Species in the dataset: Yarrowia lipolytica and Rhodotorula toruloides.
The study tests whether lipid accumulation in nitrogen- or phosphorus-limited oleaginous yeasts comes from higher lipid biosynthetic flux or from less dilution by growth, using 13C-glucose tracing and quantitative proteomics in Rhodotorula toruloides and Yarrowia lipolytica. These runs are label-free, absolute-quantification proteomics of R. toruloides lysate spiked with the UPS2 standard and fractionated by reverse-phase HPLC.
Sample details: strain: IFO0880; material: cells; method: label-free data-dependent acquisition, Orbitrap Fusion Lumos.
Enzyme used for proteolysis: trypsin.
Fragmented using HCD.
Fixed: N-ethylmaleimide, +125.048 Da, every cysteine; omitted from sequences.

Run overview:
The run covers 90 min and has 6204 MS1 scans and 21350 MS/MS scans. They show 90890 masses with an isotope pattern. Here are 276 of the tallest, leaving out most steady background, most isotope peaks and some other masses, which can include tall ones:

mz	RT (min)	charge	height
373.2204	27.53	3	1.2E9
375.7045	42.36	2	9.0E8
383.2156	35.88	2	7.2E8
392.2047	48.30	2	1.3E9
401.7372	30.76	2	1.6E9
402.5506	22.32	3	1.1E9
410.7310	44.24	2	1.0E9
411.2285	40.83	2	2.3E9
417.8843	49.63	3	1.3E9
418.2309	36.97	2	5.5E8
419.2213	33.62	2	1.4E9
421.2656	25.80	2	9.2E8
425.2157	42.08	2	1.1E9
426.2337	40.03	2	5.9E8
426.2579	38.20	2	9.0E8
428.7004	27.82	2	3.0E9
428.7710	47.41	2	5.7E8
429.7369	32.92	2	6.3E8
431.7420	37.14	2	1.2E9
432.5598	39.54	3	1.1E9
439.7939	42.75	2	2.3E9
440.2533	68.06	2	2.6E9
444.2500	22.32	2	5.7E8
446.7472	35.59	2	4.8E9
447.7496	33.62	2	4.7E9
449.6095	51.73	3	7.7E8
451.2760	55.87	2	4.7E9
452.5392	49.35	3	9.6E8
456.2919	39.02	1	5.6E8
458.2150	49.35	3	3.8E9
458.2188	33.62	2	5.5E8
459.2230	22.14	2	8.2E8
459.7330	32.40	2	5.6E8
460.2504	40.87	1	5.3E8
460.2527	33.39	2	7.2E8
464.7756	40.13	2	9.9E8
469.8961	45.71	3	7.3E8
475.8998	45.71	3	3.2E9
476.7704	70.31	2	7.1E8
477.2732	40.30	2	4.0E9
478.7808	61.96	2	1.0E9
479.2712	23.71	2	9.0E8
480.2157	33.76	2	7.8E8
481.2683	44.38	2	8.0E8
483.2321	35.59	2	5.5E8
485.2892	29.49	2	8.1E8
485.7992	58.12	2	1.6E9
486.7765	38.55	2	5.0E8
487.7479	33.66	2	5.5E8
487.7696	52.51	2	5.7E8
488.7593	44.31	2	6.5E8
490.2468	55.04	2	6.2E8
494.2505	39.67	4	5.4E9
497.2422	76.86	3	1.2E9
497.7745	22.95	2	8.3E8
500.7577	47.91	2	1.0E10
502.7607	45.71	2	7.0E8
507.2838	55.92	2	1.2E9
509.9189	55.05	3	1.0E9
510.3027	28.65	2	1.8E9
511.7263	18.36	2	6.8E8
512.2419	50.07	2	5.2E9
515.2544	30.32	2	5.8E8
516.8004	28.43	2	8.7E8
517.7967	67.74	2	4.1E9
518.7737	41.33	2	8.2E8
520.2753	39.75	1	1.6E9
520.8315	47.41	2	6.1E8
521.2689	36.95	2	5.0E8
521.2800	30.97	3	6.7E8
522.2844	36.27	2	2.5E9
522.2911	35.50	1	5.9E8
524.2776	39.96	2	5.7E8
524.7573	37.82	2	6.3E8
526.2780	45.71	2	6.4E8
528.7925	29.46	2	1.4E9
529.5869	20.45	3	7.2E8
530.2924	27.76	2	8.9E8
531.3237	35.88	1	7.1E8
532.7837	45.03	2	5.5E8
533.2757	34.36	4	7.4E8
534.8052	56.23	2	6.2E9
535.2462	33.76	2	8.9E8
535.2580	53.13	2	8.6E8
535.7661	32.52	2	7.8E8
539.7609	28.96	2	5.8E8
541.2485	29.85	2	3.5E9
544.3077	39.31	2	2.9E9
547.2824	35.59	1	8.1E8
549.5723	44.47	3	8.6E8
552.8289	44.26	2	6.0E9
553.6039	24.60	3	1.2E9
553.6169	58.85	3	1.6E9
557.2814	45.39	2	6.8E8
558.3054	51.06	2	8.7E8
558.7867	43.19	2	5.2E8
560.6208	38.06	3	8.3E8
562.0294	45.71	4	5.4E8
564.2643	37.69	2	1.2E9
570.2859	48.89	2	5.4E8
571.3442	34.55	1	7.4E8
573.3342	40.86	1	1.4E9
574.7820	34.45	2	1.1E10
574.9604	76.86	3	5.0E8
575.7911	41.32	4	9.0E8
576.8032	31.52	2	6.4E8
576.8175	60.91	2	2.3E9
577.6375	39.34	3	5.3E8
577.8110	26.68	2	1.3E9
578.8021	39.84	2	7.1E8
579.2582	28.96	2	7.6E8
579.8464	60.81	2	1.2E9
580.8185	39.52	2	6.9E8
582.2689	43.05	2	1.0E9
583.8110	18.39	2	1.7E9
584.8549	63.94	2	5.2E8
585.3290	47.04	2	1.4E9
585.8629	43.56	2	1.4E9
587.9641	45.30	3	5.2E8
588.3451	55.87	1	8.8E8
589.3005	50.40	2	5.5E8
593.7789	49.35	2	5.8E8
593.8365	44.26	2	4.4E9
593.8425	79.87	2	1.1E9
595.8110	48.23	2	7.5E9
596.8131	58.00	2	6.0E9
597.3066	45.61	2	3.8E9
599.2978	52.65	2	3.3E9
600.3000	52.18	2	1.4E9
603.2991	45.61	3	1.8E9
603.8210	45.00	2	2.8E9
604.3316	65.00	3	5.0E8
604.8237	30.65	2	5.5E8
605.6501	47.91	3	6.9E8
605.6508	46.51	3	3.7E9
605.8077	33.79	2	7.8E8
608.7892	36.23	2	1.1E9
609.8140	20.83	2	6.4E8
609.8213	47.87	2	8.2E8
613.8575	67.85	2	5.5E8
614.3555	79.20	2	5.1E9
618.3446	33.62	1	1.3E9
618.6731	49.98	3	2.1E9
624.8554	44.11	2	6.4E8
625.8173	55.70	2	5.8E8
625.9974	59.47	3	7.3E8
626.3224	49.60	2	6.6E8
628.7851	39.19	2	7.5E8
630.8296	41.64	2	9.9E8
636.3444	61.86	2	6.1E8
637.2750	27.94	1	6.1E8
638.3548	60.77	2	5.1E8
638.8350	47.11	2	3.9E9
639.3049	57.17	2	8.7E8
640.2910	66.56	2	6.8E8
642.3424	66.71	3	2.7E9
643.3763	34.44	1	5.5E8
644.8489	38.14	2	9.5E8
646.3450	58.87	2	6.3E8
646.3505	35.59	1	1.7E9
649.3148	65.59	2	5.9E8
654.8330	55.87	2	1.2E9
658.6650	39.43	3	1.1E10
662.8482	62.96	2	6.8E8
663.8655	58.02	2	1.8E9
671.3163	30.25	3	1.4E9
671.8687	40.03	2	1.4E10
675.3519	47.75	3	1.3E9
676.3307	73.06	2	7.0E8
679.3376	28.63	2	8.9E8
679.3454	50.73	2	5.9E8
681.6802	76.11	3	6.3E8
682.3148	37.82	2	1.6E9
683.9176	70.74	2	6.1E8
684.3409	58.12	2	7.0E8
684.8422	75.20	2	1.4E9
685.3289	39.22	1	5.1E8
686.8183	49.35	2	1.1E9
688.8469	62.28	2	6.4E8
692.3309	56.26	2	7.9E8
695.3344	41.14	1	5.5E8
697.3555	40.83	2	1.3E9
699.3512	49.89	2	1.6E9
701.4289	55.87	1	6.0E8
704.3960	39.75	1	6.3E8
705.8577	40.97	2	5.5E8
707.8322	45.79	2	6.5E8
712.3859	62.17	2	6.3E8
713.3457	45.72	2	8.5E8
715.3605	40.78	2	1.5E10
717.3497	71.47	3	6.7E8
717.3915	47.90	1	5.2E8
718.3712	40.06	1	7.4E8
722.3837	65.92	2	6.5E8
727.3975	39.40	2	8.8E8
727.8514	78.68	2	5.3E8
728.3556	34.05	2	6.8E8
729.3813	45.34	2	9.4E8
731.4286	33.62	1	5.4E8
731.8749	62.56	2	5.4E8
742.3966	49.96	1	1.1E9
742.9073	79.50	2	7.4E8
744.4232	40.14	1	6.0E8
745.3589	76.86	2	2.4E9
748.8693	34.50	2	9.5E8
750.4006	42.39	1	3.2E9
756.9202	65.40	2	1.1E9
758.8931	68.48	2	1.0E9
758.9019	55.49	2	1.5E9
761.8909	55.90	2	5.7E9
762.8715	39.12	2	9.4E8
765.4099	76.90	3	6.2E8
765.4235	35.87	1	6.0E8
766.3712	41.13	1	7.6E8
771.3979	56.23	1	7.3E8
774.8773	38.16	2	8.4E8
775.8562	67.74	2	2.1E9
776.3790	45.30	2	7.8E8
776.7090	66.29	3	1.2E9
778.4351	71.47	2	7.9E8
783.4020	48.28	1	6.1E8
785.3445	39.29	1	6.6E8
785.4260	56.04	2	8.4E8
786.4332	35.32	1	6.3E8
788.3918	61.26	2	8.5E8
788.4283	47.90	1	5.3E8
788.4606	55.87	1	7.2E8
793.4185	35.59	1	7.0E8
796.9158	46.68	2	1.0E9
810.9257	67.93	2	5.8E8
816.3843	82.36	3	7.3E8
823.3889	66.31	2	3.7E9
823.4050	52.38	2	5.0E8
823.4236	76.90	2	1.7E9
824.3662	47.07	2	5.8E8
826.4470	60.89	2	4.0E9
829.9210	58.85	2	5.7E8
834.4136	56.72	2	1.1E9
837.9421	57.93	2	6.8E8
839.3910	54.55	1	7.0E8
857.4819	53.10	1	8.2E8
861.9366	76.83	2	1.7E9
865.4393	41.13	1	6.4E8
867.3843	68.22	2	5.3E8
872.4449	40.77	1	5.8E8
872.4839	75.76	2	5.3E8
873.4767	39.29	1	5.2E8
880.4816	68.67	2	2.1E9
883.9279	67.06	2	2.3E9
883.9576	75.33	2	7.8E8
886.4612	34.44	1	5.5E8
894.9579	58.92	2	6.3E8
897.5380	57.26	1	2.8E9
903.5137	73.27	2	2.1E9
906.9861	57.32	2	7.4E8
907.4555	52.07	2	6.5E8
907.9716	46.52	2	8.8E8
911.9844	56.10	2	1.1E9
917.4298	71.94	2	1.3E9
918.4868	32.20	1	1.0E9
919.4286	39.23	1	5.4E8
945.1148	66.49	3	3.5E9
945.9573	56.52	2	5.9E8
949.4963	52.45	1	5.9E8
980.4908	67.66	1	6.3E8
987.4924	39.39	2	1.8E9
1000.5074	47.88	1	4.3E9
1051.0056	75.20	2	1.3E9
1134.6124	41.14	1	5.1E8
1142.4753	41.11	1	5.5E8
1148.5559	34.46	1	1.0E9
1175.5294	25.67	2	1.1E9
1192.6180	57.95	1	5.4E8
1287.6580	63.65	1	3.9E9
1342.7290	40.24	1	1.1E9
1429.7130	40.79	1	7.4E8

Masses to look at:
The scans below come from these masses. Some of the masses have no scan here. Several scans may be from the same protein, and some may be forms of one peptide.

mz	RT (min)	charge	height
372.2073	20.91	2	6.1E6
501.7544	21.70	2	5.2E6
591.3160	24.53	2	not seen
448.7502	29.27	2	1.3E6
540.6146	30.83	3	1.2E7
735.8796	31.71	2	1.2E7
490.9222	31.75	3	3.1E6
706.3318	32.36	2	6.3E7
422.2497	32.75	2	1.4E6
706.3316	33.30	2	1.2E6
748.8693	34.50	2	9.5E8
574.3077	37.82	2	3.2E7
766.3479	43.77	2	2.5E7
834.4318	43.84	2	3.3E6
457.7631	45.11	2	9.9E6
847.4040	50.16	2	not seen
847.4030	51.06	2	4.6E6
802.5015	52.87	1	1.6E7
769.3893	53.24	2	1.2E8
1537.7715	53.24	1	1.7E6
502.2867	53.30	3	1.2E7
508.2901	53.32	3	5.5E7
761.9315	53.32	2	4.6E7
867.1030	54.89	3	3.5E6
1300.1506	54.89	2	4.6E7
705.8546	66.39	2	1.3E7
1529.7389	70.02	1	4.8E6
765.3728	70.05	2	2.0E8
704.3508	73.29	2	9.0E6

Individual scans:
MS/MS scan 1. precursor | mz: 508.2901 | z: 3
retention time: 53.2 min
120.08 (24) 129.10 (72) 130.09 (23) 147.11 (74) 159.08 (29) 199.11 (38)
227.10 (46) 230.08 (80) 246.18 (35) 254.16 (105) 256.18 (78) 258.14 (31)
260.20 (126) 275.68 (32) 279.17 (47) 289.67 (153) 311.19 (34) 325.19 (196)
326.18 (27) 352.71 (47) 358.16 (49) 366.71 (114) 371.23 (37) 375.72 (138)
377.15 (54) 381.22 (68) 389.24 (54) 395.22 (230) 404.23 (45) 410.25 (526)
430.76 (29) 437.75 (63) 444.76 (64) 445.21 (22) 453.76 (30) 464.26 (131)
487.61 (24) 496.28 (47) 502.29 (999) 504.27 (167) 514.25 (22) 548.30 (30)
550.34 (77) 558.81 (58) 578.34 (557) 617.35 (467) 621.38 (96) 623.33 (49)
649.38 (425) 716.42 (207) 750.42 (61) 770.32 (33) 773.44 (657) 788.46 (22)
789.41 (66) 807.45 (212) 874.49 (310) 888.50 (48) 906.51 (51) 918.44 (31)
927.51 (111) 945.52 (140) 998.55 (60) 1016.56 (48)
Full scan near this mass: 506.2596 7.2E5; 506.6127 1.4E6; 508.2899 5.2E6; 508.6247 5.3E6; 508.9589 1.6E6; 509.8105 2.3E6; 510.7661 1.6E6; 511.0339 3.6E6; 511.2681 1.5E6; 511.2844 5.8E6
Interpreted peaks: 147.11 y1 +K, 260.20 y2 +L, 389.24 y3 +E, 504.27 y4 +D, 617.35 y5 +I, 716.42 y6 +V, 773.44 y7 +G, 874.49 y8 +T, 437.75 y8++, 945.52 y9 +A, 1016.56 y10 +A, 256.18 b2 +RV, 410.25 b4 +PG, 254.16 b5++ +P, 578.34 b6 +A, 289.67 b6++, 649.38 b7 +A, 325.19 b7++, 750.42 b8 +T, 375.72 b8++, 807.45 b9 +G, 404.23 b9++, 906.51 b10 +V, 453.76 b10++, 129.10 y1-H2O, 130.09 y1-NH3, 371.23 y3-H2O, 927.51 y9-H2O, 464.26 y9-H2O++, 998.55 y10-H2O, 548.30 y11-H2O++, 120.08 b2-NH3++, 366.71 b8-H2O++, 395.22 b9-H2O++, 888.50 b10-H2O, 444.76 b10-H2O++, 558.81 b12-H2O++, 623.33 b13-H2O++, 550.34 a6, 621.38 a7, 502.29 parent-H2O+++, 159.08 internal TG, 258.14 internal TGV, 358.16 internal IDE
Rank 1: RVPGPAATGVIDELK (99%)
Source protein: Putative cystathionine gamma-synthase (FGENESH: predicted gene_16.105, A0A0K3CQE2)

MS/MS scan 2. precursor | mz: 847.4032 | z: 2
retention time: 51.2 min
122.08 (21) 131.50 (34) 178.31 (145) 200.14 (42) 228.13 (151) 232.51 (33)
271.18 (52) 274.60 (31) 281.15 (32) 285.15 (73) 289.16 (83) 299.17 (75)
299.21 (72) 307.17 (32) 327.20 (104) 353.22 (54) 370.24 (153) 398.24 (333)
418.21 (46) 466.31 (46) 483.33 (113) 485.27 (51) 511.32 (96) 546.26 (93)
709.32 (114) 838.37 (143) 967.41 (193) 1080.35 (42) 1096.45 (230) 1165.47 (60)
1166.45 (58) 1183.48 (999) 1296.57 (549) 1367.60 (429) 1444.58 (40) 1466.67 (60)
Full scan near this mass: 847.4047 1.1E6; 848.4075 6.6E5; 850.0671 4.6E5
Interpreted peaks: 289.16 y2 +NR, 418.21 y3 +E, 546.26 y4 +Q, 709.32 y5 +Y, 838.37 y6 +E, 967.41 y7 +E, 1096.45 y8 +E, 1183.48 y9 +S, 1296.57 y10 +I, 1367.60 y11 +A, 1466.67 y12 +V, 228.13 b3 +GGI, 327.20 b4 +V, 398.24 b5 +A, 511.32 b6 +I, 1165.47 y9-H2O, 1166.45 y9-NH3, 200.14 a3, 299.21 a4, 370.24 a5, 483.33 a6
Rank 1: GGIVAISEEEYQENR (99%)
Source protein: Uncharacterized protein (FGENESH: predicted gene_8.348, A0A0K3CJ06)

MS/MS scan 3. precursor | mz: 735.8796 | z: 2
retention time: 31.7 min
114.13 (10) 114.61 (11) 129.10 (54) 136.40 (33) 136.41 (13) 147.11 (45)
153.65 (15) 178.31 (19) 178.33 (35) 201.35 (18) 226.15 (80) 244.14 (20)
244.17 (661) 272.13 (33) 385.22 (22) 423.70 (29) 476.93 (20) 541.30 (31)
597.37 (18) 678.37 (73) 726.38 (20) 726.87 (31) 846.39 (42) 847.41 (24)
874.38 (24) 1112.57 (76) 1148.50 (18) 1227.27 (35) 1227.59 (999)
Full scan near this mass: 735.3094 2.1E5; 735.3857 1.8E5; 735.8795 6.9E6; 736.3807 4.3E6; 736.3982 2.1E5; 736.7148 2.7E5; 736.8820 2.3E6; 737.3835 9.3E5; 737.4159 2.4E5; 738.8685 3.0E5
Interpreted peaks: 147.11 y1 +K, 244.17 y2 +P, 874.38 y9, 678.37 y13++, 272.13 b2 +DR, 385.22 b3 +I, 597.37 b5 +LV, 1112.57 b11, 1227.59 b12 +D, 129.10 y1-H2O, 226.15 y2-H2O, 726.87 parent-H2O++
Rank 1: DRILVEAGNSGDPK (99%)
Source protein: Proteophosphoglycan ppg4 (FGENESH: predicted gene_12.35, A0A0K3CK00)

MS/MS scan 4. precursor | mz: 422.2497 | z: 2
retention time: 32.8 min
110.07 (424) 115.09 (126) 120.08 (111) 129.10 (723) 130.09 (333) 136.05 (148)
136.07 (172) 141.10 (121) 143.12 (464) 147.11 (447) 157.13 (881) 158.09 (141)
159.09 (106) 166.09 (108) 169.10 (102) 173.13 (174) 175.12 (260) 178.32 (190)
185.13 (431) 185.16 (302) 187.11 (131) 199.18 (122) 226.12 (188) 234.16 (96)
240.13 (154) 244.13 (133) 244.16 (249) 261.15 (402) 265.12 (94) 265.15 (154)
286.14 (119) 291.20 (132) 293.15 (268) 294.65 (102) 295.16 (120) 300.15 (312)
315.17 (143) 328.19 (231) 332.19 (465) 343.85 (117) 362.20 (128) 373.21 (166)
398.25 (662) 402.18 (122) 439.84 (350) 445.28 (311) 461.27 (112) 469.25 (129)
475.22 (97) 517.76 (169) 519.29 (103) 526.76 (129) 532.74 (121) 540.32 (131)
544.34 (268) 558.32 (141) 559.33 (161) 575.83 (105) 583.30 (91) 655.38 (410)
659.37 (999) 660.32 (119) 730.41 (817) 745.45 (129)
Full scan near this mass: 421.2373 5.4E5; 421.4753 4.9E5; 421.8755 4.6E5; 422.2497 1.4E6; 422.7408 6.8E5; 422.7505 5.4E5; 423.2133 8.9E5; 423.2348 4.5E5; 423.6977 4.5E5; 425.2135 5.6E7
Interpreted peaks: 147.11 y1 +K, 261.15 y2 +N, 332.19 y3 +A, 445.28 y4 +I, 544.34 y5 +V, 659.37 y6 +D, 730.41 y7 +A, 185.13 b2 +LA, 300.15 b3 +D, 129.10 y1-H2O, 130.09 y1-NH3, 244.13 y2-NH3, 315.17 y3-NH3, 157.13 a2, 286.14 internal ADV, 328.19 internal DVI
Rank 1: LADVIANK (99%)
Source protein: Proteophosphoglycan ppg4 (FGENESH: predicted gene_12.35, A0A0K3CK00)

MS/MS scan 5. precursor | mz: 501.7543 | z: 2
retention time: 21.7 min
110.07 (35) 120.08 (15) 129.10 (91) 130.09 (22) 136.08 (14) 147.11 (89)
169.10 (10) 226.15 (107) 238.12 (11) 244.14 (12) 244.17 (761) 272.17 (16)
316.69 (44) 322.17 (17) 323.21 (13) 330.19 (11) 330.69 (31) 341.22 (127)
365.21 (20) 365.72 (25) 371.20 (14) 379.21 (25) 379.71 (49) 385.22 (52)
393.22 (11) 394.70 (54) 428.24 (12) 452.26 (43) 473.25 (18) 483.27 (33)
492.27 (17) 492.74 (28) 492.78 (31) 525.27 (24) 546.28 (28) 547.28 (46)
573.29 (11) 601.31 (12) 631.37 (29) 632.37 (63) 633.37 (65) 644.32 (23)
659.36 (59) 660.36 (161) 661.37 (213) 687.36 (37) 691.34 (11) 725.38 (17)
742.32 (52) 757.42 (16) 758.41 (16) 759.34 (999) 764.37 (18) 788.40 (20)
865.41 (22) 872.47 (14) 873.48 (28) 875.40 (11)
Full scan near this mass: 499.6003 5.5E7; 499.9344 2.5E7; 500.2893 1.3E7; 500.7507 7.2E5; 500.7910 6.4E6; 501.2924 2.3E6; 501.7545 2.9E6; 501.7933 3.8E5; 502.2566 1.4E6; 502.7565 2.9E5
Interpreted peaks: 147.11 y1 +K, 244.17 y2 +P, 385.22 b3 +RLD, 573.29 b5 +GM, 644.32 b6 +A, 759.34 b7 +D, 129.10 y1-H2O, 130.09 y1-NH3, 226.15 y2-H2O, 742.32 b7-NH3
Rank 1: RLDGMADPK (98%)
Source protein: 3-hydroxyacyl-CoA dehydrogenase (RHTO0S_22e02080g, A0A061BGD8)

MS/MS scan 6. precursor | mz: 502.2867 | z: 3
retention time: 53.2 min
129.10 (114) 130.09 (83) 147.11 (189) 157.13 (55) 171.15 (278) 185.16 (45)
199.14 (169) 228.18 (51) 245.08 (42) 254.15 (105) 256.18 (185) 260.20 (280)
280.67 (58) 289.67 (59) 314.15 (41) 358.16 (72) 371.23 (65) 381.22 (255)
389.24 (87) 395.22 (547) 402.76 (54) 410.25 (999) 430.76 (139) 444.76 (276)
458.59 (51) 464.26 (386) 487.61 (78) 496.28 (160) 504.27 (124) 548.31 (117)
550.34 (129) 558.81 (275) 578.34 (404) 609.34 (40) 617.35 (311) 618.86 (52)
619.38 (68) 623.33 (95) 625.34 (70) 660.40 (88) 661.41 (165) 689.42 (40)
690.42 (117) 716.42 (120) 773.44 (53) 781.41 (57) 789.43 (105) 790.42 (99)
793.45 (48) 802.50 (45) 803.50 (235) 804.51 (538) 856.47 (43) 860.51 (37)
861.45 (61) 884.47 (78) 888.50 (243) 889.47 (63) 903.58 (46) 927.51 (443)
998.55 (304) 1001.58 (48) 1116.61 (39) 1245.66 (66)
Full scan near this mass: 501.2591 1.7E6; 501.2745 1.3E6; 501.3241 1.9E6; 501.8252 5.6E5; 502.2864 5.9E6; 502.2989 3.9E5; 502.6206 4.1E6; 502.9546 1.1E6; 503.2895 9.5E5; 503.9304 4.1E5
Compared with scan 1, the neutral mass is about 18.01 Da lighter. Shared peaks include scan 1's b6++, y1, y2, y3, y4, y5, y6 and y7. Shifted by that mass, divided by the ion's charge: scan 1's b9 to 789.43, b9++ to 395.22, b10 to 888.50, b10++ to 444.76, y8 to 856.47.
Interpreted peaks: 147.11 y1 +K, 260.20 y2 +L, 389.24 y3 +E, 504.27 y4 +D, 617.35 y5 +I, 716.42 y6 +V, 773.44 y7 +G, 856.47 y8 +T[-18.0106], 927.51 y9 +A, 464.26 y9++, 998.55 y10 +A, 548.31 y11++ +P, 625.34 y13++ +PG, 256.18 b2 +RV, 410.25 b4 +PG, 254.15 b5++ +P, 578.34 b6 +A, 289.67 b6++, 789.43 b9 +AT[-18.0106]G, 395.22 b9++, 888.50 b10 +V, 444.76 b10++, 1001.58 b11 +I, 1116.61 b12 +D, 558.81 b12++, 1245.66 b13 +E, 623.33 b13++, 129.10 y1-H2O, 130.09 y1-NH3, 371.23 y3-H2O, 280.67 b6-H2O++, 228.18 a2, 550.34 a6, 860.51 a10, 496.28 parent-H2O+++, 245.08 internal DE, 358.16 internal IDE
Rank 1: RVPGPAAT[-18.0106]GVIDELK (90%)
Source protein: Putative cystathionine gamma-synthase (FGENESH: predicted gene_16.105, A0A0K3CQE2)

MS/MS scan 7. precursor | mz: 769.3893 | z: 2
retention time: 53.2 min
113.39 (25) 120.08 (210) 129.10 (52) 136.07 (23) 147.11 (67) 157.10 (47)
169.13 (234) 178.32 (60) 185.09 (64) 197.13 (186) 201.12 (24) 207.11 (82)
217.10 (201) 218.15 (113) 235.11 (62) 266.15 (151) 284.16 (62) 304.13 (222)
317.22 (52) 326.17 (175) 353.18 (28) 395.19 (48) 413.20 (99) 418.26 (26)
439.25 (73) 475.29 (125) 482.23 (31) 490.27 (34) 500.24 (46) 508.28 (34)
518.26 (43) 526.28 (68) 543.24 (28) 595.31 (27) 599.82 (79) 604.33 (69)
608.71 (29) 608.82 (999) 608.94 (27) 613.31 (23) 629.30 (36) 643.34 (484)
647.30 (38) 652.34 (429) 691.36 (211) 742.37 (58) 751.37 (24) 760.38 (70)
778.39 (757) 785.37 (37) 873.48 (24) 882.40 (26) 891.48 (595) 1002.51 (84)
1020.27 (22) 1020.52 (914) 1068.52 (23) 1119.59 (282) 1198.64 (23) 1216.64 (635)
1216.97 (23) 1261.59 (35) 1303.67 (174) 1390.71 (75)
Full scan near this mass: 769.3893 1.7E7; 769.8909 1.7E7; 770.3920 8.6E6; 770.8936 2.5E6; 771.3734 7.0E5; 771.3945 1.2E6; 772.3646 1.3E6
Interpreted peaks: 147.11 y1 +K, 218.15 y2 +A, 317.22 y3 +V, 418.26 y4 +T, 475.29 y5 +G, 604.33 y6 +E, 691.36 y7 +S, 778.39 y8 +S, 891.48 y9 +L, 1020.52 y10 +E, 1119.59 y11 +V, 1216.64 y12 +P, 608.82 y12++, 1303.67 y13 +S, 652.34 y13++, 1390.71 y14 +S, 235.11 b2 +FS, 518.26 b5 +SPV, 647.30 b6 +E, 760.38 b7 +L, 129.10 y1-H2O, 201.12 y2-NH3, 1002.51 y10-H2O, 1198.64 y12-H2O, 599.82 y12-H2O++, 643.34 y13-H2O++, 217.10 b2-H2O, 304.13 b3-H2O, 629.30 b6-H2O, 207.11 a2, 490.27 a5, 157.10 internal SP-CO, 169.13 internal PV-CO, 185.09 internal SP, 197.13 internal PV, 266.15 internal SPV-H2O, 284.16 internal SPV, 326.17 internal PVE, 413.20 internal SPVE, 439.25 internal PVEL, 526.28 internal PVELS, 613.31 internal PVELSS, 120.08 F immonium
Rank 1: FSSPVELSSEGTVAK (99%)
Source protein: malate dehydrogenase (FGENESH: predicted gene_15.109, A0A0K3CQJ5)

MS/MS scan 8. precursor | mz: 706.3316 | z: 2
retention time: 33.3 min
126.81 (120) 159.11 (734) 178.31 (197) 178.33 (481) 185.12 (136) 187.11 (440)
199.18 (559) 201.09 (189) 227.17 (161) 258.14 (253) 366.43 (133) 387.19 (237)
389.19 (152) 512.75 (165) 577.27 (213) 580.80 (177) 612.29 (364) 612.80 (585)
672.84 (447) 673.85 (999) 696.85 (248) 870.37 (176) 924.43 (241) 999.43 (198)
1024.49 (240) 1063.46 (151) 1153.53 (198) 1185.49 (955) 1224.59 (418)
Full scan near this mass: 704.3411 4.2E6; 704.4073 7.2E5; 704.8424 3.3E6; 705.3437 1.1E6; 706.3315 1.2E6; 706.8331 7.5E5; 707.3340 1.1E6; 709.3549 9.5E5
Interpreted peaks: 870.37 y8, 999.43 y9 +E, 1185.49 y11 +GE, 227.17 b2 +II, 258.14 y2-H2O, 387.19 y3-H2O, 199.18 a2
Rank 1: IIGEESYSAGEEK (90%)
Source protein: Inositol-1-monophosphatase (RHTO0S_26e01332g, A0A061BHH4)

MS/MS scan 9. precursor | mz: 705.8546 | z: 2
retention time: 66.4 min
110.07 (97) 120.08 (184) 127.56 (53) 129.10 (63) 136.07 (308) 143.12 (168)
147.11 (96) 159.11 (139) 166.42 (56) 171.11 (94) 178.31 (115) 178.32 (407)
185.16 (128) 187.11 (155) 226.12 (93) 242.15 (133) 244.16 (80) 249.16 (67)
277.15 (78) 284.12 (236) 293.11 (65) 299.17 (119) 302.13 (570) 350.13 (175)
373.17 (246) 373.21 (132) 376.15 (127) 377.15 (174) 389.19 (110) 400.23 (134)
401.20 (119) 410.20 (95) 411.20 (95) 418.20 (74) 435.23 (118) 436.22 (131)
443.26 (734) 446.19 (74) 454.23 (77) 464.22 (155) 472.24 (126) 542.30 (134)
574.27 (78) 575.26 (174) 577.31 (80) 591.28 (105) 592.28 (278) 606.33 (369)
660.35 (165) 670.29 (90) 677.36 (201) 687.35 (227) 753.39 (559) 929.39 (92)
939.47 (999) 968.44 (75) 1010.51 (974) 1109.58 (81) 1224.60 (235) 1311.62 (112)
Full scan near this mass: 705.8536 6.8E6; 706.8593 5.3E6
Interpreted peaks: 147.11 y1 +K, 443.26 y4 +PQA, 606.33 y5 +Y, 753.39 y6 +F, 939.47 y7 +W, 1010.51 y8 +A, 1109.58 y9 +V, 1224.60 y10 +D, 1311.62 y11 +S, 187.11 b2 +VS, 302.13 b3 +D, 401.20 b4 +V, 472.24 b5 +A, 129.10 y1-H2O, 284.12 b3-H2O, 454.23 b5-H2O, 159.11 a2, 143.12 internal VA-CO, 171.11 internal VA, 226.12 internal PQ, 373.17 internal SDVA, 120.08 F immonium, 136.07 Y immonium
Rank 1: VSDVAWFYPQAK (99%)
Source protein: DUF427 domain-containing protein (FGENESH: predicted gene_8.349, A0A0K3CI36)

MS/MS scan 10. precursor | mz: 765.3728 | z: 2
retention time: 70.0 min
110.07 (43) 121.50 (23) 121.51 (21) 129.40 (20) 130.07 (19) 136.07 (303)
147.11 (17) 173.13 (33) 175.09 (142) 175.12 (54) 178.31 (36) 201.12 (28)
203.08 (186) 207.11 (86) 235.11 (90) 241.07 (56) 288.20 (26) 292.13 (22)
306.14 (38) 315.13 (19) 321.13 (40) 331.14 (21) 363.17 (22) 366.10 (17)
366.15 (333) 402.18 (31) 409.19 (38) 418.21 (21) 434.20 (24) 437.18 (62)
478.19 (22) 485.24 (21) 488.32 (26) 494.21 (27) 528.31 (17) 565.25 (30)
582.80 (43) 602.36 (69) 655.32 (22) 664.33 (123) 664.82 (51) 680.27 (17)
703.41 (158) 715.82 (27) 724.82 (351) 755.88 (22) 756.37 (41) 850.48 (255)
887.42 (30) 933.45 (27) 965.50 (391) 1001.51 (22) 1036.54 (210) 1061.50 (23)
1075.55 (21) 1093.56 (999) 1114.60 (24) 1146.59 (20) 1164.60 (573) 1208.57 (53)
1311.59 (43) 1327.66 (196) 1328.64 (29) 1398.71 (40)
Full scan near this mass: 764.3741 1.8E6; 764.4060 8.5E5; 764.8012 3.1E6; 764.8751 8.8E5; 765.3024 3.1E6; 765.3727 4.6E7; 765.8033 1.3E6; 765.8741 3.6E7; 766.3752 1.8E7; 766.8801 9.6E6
Interpreted peaks: 175.12 y1 +R, 288.20 y2 +L, 488.32 y4 +SL, 602.36 y5 +N, 703.41 y6 +T, 850.48 y7 +F, 965.50 y8 +D, 1036.54 y9 +A, 1093.56 y10 +G, 1164.60 y11 +A, 582.80 y11++, 1327.66 y12 +Y, 664.33 y12++, 1398.71 y13 +A, 203.08 b2 +MA, 366.15 b3 +Y, 437.18 b4 +A, 494.21 b5 +G, 565.25 b6 +A, 680.27 b7 +D, 1075.55 y10-H2O, 1146.59 y11-H2O, 655.32 y12-H2O++, 175.09 a2, 409.19 a4, 756.37 parent-H2O++, 173.13 internal SL-CO, 201.12 internal SL, 207.11 internal AY-CO, 235.11 internal AY, 292.13 internal YAG, 306.14 internal AYA, 315.13 internal AGAD, 363.17 internal FTN, 478.19 internal DFTN, 136.07 Y immonium
Rank 1: MAYAGADFTNSLLR (99%)
Source protein: malate dehydrogenase (FGENESH: predicted gene_15.109, A0A0K3CQJ5)

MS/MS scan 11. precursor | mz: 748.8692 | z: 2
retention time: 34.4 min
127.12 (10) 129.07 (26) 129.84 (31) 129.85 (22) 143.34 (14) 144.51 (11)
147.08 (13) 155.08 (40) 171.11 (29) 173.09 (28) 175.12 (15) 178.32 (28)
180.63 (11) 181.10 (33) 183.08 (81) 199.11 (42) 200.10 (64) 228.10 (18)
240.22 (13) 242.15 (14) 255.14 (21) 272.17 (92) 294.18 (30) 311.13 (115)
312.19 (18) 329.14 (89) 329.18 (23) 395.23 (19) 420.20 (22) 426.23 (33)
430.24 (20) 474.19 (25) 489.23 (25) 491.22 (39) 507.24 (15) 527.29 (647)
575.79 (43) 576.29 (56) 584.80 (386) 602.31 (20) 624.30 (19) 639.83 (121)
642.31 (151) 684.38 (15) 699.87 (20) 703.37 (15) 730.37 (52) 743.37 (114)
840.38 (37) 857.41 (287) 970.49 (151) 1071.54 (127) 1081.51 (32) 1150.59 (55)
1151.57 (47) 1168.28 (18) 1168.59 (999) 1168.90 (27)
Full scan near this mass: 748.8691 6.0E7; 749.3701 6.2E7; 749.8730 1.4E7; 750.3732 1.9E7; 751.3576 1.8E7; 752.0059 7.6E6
Interpreted peaks: 175.12 y1 +R, 272.17 y2 +P, 430.24 y4 +SA, 527.29 y5 +P, 642.31 y6 +D, 743.37 y7 +T, 857.41 y8 +N, 970.49 y9 +L, 1071.54 y10 +T, 1168.59 y11 +P, 584.80 y11++, 329.14 b3 +EAQ, 255.14 y2-NH3, 624.30 y6-H2O, 840.38 y8-NH3, 420.20 y8-H2O++, 1150.59 y11-H2O, 1151.57 y11-NH3, 575.79 y11-H2O++, 576.29 y11-NH3++, 639.83 y12-H2O++, 183.08 b2-H2O, 311.13 b3-H2O, 173.09 a2, 171.11 internal PT-CO, 181.10 internal PT-H2O, 199.11 internal PT, 200.10 internal AQ, 294.18 internal PTL-H2O, 312.19 internal PTL, 426.23 internal PTLN
Rank 1: EAQPTLNTDPSAPR (99%)
Source protein: Proteophosphoglycan ppg4 (FGENESH: predicted gene_12.35, A0A0K3CK00)

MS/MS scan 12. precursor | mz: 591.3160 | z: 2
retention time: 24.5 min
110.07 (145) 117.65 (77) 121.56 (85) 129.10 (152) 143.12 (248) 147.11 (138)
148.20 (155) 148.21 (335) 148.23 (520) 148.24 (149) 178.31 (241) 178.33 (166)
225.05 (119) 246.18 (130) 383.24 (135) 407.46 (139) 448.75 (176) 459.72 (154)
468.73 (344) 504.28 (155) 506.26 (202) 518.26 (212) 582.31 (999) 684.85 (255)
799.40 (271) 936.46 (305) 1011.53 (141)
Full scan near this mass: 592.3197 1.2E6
Interpreted peaks: 147.11 y1 +K, 246.18 y2 +V, 383.24 y3 +H, 799.40 b7, 936.46 b8 +H, 468.73 b8++, 518.26 b9++ +V, 129.10 y1-H2O, 459.72 b8-H2O++, 582.31 parent-H2O++, 110.07 H immonium
Rank 1: DAENLKQHVK (30%)
Source protein: Proteophosphoglycan ppg4 (FGENESH: predicted gene_5.389, A0A0K3CDJ3), if the peptide is right

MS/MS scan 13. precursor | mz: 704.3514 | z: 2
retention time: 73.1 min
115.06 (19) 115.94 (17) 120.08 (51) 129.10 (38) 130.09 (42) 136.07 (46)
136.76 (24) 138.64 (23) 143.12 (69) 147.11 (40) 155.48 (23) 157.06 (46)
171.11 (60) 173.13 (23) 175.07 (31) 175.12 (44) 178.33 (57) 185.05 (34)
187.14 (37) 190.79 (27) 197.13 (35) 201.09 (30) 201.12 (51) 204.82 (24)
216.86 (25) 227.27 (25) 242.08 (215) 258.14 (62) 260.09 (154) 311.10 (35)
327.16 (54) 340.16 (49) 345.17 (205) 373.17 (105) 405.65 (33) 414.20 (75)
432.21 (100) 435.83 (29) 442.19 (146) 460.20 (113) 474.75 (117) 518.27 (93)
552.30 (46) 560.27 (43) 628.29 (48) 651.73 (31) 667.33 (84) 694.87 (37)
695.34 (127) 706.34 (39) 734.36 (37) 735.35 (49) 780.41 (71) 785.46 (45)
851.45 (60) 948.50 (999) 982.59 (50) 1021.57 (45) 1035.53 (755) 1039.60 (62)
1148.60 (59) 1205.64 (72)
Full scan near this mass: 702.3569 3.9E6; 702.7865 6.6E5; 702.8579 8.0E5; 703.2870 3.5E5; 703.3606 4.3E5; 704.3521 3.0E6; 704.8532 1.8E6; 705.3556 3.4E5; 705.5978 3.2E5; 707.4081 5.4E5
Interpreted peaks: 147.11 y1 +K, 552.30 y4 +YLE, 667.33 y5 +D, 780.41 y6 +L, 851.45 y7 +A, 948.50 y8 +P, 474.75 y8++, 1035.53 y9 +S, 518.27 y9++, 1148.60 y10 +L, 1205.64 y11 +G, 260.09 b3 +N[+0.9840]SG, 373.17 b4 +L, 460.20 b5 +S, 628.29 b7 +PA, 129.10 y1-H2O, 130.09 y1-NH3, 258.14 y2-H2O, 185.05 b2-H2O, 242.08 b3-H2O, 442.19 b5-H2O, 175.07 a2, 345.17 a4, 432.21 a5, 695.34 parent-H2O++, 143.12 internal GL-CO, 171.11 internal GL, 173.13 internal LS-CO, 201.12 internal LS, 560.27 internal PALDY, 136.07 Y immonium
Rank 1: N[+0.9840]SGLSPALDYLEK (99%)
Source protein: BY PROTMAP: gi|472582786|gb|EMS20457.1| DNA-binding protein [Rhodosporidium toruloides NP11] gi|647402043|emb|CDR48350.1| RHTO0S17e01750g1_1 [Rhodosporidium toruloides] (FGENESH: predicted gene_13.74, A0A0K3CN33)

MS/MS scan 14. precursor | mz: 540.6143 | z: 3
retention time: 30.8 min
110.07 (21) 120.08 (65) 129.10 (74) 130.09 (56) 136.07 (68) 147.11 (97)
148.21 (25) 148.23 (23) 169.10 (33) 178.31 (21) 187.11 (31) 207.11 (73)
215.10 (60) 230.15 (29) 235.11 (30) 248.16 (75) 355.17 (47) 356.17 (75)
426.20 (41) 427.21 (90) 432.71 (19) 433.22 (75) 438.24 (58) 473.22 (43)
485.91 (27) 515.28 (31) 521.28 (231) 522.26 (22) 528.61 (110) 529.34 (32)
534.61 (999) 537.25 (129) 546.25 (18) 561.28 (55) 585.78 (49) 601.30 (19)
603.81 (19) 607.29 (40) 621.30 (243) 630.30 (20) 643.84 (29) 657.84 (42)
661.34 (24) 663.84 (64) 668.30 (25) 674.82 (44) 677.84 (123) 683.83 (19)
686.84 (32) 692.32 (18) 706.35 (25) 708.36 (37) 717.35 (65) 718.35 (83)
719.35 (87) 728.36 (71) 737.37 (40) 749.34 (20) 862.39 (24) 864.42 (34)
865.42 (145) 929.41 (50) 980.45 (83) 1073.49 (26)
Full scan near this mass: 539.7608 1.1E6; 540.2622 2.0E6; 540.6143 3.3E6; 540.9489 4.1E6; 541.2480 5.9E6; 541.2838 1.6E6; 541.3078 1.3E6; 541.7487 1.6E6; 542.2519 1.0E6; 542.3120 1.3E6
Interpreted peaks: none made
Rank 1: no reliable match

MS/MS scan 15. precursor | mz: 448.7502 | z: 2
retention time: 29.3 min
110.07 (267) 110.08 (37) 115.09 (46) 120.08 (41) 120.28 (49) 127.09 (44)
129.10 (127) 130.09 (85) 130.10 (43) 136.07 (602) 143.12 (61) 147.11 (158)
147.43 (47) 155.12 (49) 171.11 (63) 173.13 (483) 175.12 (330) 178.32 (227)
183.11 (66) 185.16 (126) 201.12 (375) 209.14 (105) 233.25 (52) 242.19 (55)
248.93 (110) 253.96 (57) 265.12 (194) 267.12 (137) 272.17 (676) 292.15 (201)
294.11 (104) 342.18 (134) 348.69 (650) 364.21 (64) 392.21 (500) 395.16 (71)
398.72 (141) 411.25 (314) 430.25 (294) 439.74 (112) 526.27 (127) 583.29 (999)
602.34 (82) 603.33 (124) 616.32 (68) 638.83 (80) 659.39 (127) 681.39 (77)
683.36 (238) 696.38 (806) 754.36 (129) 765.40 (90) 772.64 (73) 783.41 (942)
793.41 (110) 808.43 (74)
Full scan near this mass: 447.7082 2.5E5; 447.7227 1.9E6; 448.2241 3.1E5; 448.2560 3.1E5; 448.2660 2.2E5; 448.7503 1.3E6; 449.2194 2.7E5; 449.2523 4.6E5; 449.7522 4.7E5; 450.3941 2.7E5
Interpreted peaks: 175.12 y1 +R, 411.25 y3 +HV, 526.27 y4 +D, 583.29 y5 +G, 292.15 y5++, 696.38 y6 +L, 348.69 y6++, 783.41 y7 +S, 392.21 y7++, 201.12 b2 +LS, 765.40 y7-H2O, 183.11 b2-H2O, 173.13 a2, 439.74 parent-H2O++, 143.12 internal LG-CO, 171.11 internal LG, 110.07 H immonium
Rank 1: LSLGDHVR (95%)
Source protein: RHTO0S20e01552g1_1 (RHTO0S_20e01552g, A0A061BHF0)

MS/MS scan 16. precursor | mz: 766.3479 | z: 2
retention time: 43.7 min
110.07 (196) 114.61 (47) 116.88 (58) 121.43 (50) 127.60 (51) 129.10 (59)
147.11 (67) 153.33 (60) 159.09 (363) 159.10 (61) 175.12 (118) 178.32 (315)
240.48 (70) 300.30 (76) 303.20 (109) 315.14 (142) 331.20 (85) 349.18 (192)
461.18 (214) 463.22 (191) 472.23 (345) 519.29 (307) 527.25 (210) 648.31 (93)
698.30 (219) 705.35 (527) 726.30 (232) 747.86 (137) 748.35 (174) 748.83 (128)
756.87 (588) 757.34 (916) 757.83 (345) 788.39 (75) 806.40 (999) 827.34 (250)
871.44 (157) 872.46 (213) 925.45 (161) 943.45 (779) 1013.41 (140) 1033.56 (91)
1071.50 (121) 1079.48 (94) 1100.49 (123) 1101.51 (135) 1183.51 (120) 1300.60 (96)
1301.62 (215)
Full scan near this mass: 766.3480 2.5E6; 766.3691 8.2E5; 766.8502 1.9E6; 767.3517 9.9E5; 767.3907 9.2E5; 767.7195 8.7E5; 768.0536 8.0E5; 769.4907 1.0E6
Interpreted peaks: 175.12 y1 +R, 349.18 y3 +SS, 519.29 y5 +GI, 705.35 y7 +GE, 806.40 y8 +T, 943.45 y9 +H, 472.23 y9++, 461.18 b3 +[-17.0265]-QYW, 726.30 b5 +QH, 827.34 b6 +T, 1013.41 b8 +GE, 1183.51 b10 +GI, 788.39 y8-H2O, 925.45 y9-H2O, 463.22 y9-H2O++, 527.25 y10-H2O++, 698.30 a5, 757.34 parent-H2O++, 757.83 parent-NH3++, 315.14 internal WQ, 110.07 H immonium, 159.09 W immonium
Rank 1: [-17.0265]-QYWQHTGEGISSR (99%)
Source protein: Putative cystathionine gamma-synthase (FGENESH: predicted gene_16.105, A0A0K3CQE2)

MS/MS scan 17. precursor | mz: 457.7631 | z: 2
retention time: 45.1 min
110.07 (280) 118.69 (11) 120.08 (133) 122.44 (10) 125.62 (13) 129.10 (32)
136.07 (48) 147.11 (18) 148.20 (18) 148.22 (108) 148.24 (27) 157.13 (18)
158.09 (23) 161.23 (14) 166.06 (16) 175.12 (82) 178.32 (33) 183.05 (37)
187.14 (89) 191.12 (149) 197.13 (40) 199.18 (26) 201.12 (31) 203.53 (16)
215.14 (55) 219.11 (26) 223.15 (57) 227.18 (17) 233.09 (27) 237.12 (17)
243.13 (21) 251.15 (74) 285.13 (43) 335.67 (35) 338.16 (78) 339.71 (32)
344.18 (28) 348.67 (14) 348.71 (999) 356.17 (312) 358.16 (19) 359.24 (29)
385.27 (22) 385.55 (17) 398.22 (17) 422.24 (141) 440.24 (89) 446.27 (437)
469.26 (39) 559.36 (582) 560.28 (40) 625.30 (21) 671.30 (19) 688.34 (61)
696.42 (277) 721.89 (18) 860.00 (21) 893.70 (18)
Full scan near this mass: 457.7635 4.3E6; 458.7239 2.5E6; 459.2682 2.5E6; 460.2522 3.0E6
Interpreted peaks: 175.12 y1 +R, 359.24 y3 +LA, 446.27 y4 +S, 559.36 y5 +L, 696.42 y6 +H, 348.71 y6++, 422.24 y7++ +F, 219.11 b2 +AF, 356.17 b3 +H, 469.26 b4 +L, 158.09 y1-NH3, 339.71 y6-H2O++, 338.16 b3-H2O, 191.12 a2, 201.12 internal LS, 223.15 internal HL-CO, 251.15 internal HL, 285.13 internal FH, 398.22 internal FHL, 110.07 H immonium, 120.08 F immonium
Rank 1: AFHLSLAR (99%)
Source protein: mRNA export factor GLE1 (Rt10032_c12g4882, A0A511KLN9)

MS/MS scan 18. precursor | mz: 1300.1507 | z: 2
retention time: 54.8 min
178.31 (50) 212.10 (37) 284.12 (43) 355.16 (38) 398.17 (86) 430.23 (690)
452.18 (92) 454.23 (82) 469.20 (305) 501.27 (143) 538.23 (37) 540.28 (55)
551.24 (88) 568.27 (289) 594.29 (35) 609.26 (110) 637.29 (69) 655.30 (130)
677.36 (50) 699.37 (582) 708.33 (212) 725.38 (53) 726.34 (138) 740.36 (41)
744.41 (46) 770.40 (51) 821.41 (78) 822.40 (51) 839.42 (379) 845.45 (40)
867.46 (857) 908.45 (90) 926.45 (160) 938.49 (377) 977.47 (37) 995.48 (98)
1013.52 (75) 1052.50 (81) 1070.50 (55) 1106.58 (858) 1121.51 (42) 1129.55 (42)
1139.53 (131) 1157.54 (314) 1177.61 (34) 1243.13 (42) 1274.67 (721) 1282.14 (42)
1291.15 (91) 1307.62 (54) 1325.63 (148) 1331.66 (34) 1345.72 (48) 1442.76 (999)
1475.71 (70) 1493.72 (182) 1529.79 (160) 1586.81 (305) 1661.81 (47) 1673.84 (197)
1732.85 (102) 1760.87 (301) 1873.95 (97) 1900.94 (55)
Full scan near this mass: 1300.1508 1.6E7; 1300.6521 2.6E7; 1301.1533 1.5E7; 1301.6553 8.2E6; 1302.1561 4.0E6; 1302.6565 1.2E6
Interpreted peaks: 430.23 y4, 501.27 y5 +A, 699.37 y7 +PT, 770.40 y8 +A, 867.46 y9 +P, 938.49 y10 +A, 1106.58 y12 +PA, 1177.61 y13 +A, 1274.67 y14 +P, 1442.76 y16 +PA, 1529.79 y17 +S, 1586.81 y18 +G, 1673.84 y19 +S, 1760.87 y20 +S, 1873.95 y21 +L, 1243.13 y28++, 212.10 b2 +NP, 398.17 b4 +DA, 469.20 b5 +A, 568.27 b6 +V, 655.30 b7 +S, 726.34 b8 +A, 839.42 b9 +L, 926.45 b10 +S, 1070.50 b12 +SG, 1157.54 b13 +S, 1325.63 b15 +PA, 1493.72 b17 +PA, 1661.81 b19 +PA, 1732.85 b20 +A, 1900.94 b22 +PA, 452.18 b5-NH3, 551.24 b6-NH3, 637.29 b7-H2O, 708.33 b8-H2O, 821.41 b9-H2O, 822.40 b9-NH3, 908.45 b10-H2O, 995.48 b11-H2O, 1052.50 b12-H2O, 1139.53 b13-H2O, 1307.62 b15-H2O, 1475.71 b17-H2O, 540.28 a6, 1129.55 a13, 1291.15 parent-H2O++, 284.12 internal PDA, 355.16 internal PDAA, 454.23 internal PDAAV
Rank 1: NPDAAVSALSSGSPAPAPAAPAPTAPGEK (99%)
Source protein: BY PROTMAP: gi|472582786|gb|EMS20457.1| DNA-binding protein [Rhodosporidium toruloides NP11] gi|647402043|emb|CDR48350.1| RHTO0S17e01750g1_1 [Rhodosporidium toruloides] (FGENESH: predicted gene_13.74, A0A0K3CN33)

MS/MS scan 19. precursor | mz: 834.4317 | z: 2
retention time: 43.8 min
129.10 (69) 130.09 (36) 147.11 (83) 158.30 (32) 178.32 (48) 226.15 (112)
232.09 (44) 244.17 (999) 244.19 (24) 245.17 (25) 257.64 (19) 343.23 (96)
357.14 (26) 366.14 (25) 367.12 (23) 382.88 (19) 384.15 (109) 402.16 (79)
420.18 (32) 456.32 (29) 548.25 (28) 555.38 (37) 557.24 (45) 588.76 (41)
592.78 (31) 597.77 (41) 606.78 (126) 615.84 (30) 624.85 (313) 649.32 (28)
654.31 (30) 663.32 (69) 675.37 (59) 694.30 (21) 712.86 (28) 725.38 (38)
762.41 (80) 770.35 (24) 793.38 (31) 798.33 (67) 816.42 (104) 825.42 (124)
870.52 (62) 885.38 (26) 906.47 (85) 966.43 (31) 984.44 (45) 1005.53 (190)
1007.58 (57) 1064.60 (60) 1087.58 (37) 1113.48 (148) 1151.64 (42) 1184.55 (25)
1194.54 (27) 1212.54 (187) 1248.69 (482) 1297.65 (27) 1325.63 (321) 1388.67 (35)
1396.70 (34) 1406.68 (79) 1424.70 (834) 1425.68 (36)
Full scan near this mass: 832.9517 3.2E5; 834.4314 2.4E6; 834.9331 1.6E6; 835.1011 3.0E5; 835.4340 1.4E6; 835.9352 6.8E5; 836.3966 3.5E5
Interpreted peaks: none made
Rank 1: no peptide assigned

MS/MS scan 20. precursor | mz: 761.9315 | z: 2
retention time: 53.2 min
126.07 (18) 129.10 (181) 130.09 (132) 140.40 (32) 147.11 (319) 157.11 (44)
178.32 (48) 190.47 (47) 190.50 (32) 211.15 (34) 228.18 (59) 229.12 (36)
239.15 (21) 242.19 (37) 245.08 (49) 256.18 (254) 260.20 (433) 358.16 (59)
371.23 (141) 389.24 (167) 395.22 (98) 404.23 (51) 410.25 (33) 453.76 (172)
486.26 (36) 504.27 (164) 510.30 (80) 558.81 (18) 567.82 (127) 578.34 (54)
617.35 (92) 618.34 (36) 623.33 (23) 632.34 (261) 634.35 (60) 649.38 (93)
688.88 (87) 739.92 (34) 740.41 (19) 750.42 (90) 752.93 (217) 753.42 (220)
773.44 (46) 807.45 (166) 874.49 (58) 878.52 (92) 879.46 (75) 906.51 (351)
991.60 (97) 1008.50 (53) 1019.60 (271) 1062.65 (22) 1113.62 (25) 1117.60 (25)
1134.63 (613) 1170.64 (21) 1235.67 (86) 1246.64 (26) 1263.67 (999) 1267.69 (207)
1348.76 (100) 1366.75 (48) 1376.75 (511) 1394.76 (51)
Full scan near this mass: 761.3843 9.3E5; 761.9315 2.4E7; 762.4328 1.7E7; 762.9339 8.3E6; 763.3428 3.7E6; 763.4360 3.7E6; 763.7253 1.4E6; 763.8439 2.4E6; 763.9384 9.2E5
Same neutral mass as scan 1, in a different charge state and at about the same time. Recurring here: that scan's b10++, y1, y2, y3, y4, y5, y7 and y8.
Interpreted peaks: 147.11 y1 +K, 260.20 y2 +L, 389.24 y3 +E, 504.27 y4 +D, 617.35 y5 +I, 773.44 y7 +GV, 874.49 y8 +T, 1113.62 y11 +PAA, 1170.64 y12 +G, 1267.69 y13 +P, 634.35 y13++, 1366.75 y14 +V, 256.18 b2 +RV, 410.25 b4 +PG, 578.34 b6 +PA, 649.38 b7 +A, 750.42 b8 +T, 807.45 b9 +G, 404.23 b9++, 906.51 b10 +V, 453.76 b10++, 1019.60 b11 +I, 510.30 b11++, 1134.63 b12 +D, 567.82 b12++, 1263.67 b13 +E, 632.34 b13++, 1376.75 b14 +L, 688.88 b14++, 129.10 y1-H2O, 130.09 y1-NH3, 242.19 y2-H2O, 371.23 y3-H2O, 486.26 y4-H2O, 1348.76 y14-H2O, 239.15 b2-NH3, 395.22 b9-H2O++, 1117.60 b12-NH3, 558.81 b12-H2O++, 1246.64 b13-NH3, 623.33 b13-H2O++, 228.18 a2, 878.52 a10, 991.60 a11, 1235.67 a13, 752.93 parent-H2O++, 753.42 parent-NH3++, 229.12 internal ID, 245.08 internal DE, 358.16 internal IDE
Rank 1: RVPGPAATGVIDELK (99%)
Source protein: Putative cystathionine gamma-synthase (FGENESH: predicted gene_16.105, A0A0K3CQE2)

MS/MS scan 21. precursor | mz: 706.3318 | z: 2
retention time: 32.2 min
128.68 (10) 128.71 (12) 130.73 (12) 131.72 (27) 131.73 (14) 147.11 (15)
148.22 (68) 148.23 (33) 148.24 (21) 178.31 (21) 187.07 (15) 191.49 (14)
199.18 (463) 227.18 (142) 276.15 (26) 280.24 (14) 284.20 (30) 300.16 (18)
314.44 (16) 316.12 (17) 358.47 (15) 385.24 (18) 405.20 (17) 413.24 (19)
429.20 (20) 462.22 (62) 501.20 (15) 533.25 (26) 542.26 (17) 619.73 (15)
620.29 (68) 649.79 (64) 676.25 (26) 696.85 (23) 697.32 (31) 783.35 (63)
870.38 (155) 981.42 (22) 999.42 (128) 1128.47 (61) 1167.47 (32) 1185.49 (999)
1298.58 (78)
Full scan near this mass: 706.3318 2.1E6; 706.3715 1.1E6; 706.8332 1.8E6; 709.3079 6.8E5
Same precursor as scan 8. Shared peaks include scan 8's b2, y8, y9 and y11.
Interpreted peaks: 147.11 y1 +K, 276.15 y2 +E, 405.20 y3 +E, 462.22 y4 +G, 533.25 y5 +A, 620.29 y6 +S, 783.35 y7 +Y, 870.38 y8 +S, 999.42 y9 +E, 1128.47 y10 +E, 1185.49 y11 +G, 1298.58 y12 +I, 649.79 y12++, 227.18 b2 +II, 284.20 b3 +G, 413.24 b4 +E, 981.42 y9-H2O, 1167.47 y11-H2O, 199.18 a2, 385.24 a4, 697.32 parent-H2O++, 187.07 internal GE, 316.12 internal GEE, 429.20 internal IGEE
Rank 1: IIGEESYSAGEEK (99%)
Source protein: Inositol-1-monophosphatase (RHTO0S_26e01332g, A0A061BHH4)

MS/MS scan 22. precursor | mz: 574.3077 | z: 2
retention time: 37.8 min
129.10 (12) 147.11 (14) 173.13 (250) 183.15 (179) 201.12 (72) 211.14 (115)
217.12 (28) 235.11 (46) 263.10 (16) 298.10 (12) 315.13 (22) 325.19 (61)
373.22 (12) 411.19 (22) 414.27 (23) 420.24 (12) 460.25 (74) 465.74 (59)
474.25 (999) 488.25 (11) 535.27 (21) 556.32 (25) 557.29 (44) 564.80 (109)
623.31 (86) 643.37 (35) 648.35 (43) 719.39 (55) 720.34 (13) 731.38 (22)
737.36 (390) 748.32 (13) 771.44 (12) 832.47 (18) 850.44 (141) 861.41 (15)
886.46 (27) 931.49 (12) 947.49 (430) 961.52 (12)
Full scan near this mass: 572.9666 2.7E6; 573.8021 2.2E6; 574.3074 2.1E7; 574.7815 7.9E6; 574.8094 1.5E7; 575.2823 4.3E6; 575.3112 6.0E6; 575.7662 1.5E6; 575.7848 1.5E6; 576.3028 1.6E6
Interpreted peaks: 217.12 y2 +PT, 373.22 y3 +R, 460.25 y4 +S, 623.31 y5 +Y, 737.36 y6 +N, 850.44 y7 +L, 947.49 y8 +P, 474.25 y8++, 201.12 b2 +TV, 931.49 b8, 465.74 y8-NH3++, 173.13 a2, 183.15 internal PL-CO, 211.14 internal PL, 325.19 internal PLN, 488.25 internal PLNY, 731.38 internal PLNYSR
Rank 1: TVPLNYSRPT (99%)
Source protein: Inositol-1-monophosphatase (RHTO0S_26e01332g, A0A061BHH4)
Likely interfering peptide: DFDQSAAPAVK (2+, m/z 574.78): 147.11 y1, 263.10 b2, 414.27 y4, 643.37 y7, 771.44 y8, 886.46 y9

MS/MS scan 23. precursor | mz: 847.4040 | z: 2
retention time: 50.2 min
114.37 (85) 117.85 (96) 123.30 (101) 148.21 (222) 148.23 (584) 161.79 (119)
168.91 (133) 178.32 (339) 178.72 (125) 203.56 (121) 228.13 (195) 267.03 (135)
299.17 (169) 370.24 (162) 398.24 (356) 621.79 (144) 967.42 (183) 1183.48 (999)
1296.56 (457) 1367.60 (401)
Same precursor as scan 2. Shared peaks include that scan's b3, b5, y7, y9, y10 and y11.
Interpreted peaks: 967.42 y7, 1183.48 y9 +SE, 1296.56 y10 +I, 1367.60 y11 +A, 228.13 b3 +GGI, 398.24 b5 +VA, 370.24 a5
Rank 1: GGIVAISEEEYQENR (90%)
Source protein: Uncharacterized protein (FGENESH: predicted gene_8.348, A0A0K3CJ06)

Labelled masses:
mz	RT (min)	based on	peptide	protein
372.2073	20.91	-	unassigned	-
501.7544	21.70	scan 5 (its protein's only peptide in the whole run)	RLDGMADPK	3-hydroxyacyl-CoA dehydrogenase (A0A061BGD8) (rests on one peptide)
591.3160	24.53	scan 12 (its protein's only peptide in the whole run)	DAENLKQHVK (only a guess)	Proteophosphoglycan ppg4 (A0A0K3CDJ3), if the peptide is right (rests on one peptide)
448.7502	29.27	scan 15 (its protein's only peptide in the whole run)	LSLGDHVR	RHTO0S20e01552g1_1 (A0A061BHF0) (rests on one peptide)
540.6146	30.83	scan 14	unassigned	-
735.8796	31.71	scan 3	DRILVEAGNSGDPK	Proteophosphoglycan ppg4 (A0A0K3CK00)
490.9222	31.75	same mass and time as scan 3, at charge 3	DRILVEAGNSGDPK	Proteophosphoglycan ppg4 (A0A0K3CK00)
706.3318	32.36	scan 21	IIGEESYSAGEEK	Inositol-1-monophosphatase (A0A061BHH4)
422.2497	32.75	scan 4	LADVIANK	Proteophosphoglycan ppg4 (A0A0K3CK00)
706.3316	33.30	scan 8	IIGEESYSAGEEK	Inositol-1-monophosphatase (A0A061BHH4)
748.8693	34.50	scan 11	EAQPTLNTDPSAPR	Proteophosphoglycan ppg4 (A0A0K3CK00)
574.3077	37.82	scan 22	TVPLNYSRPT	Inositol-1-monophosphatase (A0A061BHH4)
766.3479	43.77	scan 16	[-17.0265]-QYWQHTGEGISSR	Putative cystathionine gamma-synthase (A0A0K3CQE2)
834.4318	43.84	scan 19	unassigned	-
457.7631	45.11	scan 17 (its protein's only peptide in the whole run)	AFHLSLAR	mRNA export factor GLE1 (A0A511KLN9) (rests on one peptide)
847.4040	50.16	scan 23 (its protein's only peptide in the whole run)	GGIVAISEEEYQENR	Uncharacterized protein (A0A0K3CJ06) (rests on one peptide)
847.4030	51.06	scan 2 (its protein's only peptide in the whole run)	GGIVAISEEEYQENR	Uncharacterized protein (A0A0K3CJ06) (rests on one peptide)
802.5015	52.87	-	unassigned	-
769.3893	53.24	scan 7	FSSPVELSSEGTVAK	malate dehydrogenase (A0A0K3CQJ5)
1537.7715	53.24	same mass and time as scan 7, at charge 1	FSSPVELSSEGTVAK	malate dehydrogenase (A0A0K3CQJ5)
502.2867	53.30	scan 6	RVPGPAAT[-18.0106]GVIDELK	Putative cystathionine gamma-synthase (A0A0K3CQE2)
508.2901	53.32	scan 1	RVPGPAATGVIDELK	Putative cystathionine gamma-synthase (A0A0K3CQE2)
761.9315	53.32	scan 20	RVPGPAATGVIDELK	Putative cystathionine gamma-synthase (A0A0K3CQE2)
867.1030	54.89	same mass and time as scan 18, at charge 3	NPDAAVSALSSGSPAPAPAAPAPTAPGEK	BY PROTMAP: gi|472582786|gb|EMS20457.1| DNA-binding protein [Rhodosporidium toruloides NP11] gi|647402043|emb|CDR48350.1| RHTO0S17e01750g1_1 [Rhodosporidium toruloides] (A0A0K3CN33)
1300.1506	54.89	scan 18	NPDAAVSALSSGSPAPAPAAPAPTAPGEK	BY PROTMAP: gi|472582786|gb|EMS20457.1| DNA-binding protein [Rhodosporidium toruloides NP11] gi|647402043|emb|CDR48350.1| RHTO0S17e01750g1_1 [Rhodosporidium toruloides] (A0A0K3CN33)
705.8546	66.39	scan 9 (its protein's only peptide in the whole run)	VSDVAWFYPQAK	DUF427 domain-containing protein (A0A0K3CI36) (rests on one peptide)
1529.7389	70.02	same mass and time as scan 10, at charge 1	MAYAGADFTNSLLR	malate dehydrogenase (A0A0K3CQJ5)
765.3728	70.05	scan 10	MAYAGADFTNSLLR	malate dehydrogenase (A0A0K3CQJ5)
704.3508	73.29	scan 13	N[+0.9840]SGLSPALDYLEK	BY PROTMAP: gi|472582786|gb|EMS20457.1| DNA-binding protein [Rhodosporidium toruloides NP11] gi|647402043|emb|CDR48350.1| RHTO0S17e01750g1_1 [Rhodosporidium toruloides] (A0A0K3CN33)

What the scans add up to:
- Scans 1, 6, 16 and 20: 2 peptides of Putative cystathionine gamma-synthase (FGENESH: predicted gene_16.105, A0A0K3CQE2). These scans cover residues 153-165 and 614-628 of its 774 residues.
- Scans 3, 4 and 11: 3 peptides of Proteophosphoglycan ppg4 (FGENESH: predicted gene_12.35, A0A0K3CK00). These scans cover residues 76-83, 133-146 and 183-196 of its 449 residues.
- Scans 7 and 10: 2 peptides of malate dehydrogenase (FGENESH: predicted gene_15.109, A0A0K3CQJ5). These scans cover residues 2339-2352 and 2379-2393 of its 2428 residues.
- Scans 8, 21 and 22: 2 peptides of Inositol-1-monophosphatase (RHTO0S_26e01332g, A0A061BHH4). These scans cover residues 84-96 and 369-378 of its 378 residues.
- Scans 13 and 18: 2 peptides of BY PROTMAP: gi|472582786|gb|EMS20457.1| DNA-binding protein [Rhodosporidium toruloides NP11] gi|647402043|emb|CDR48350.1| RHTO0S17e01750g1_1 [Rhodosporidium toruloides] (FGENESH: predicted gene_13.74, A0A0K3CN33). These scans cover residues 26-38 and 207-235 of its 313 residues.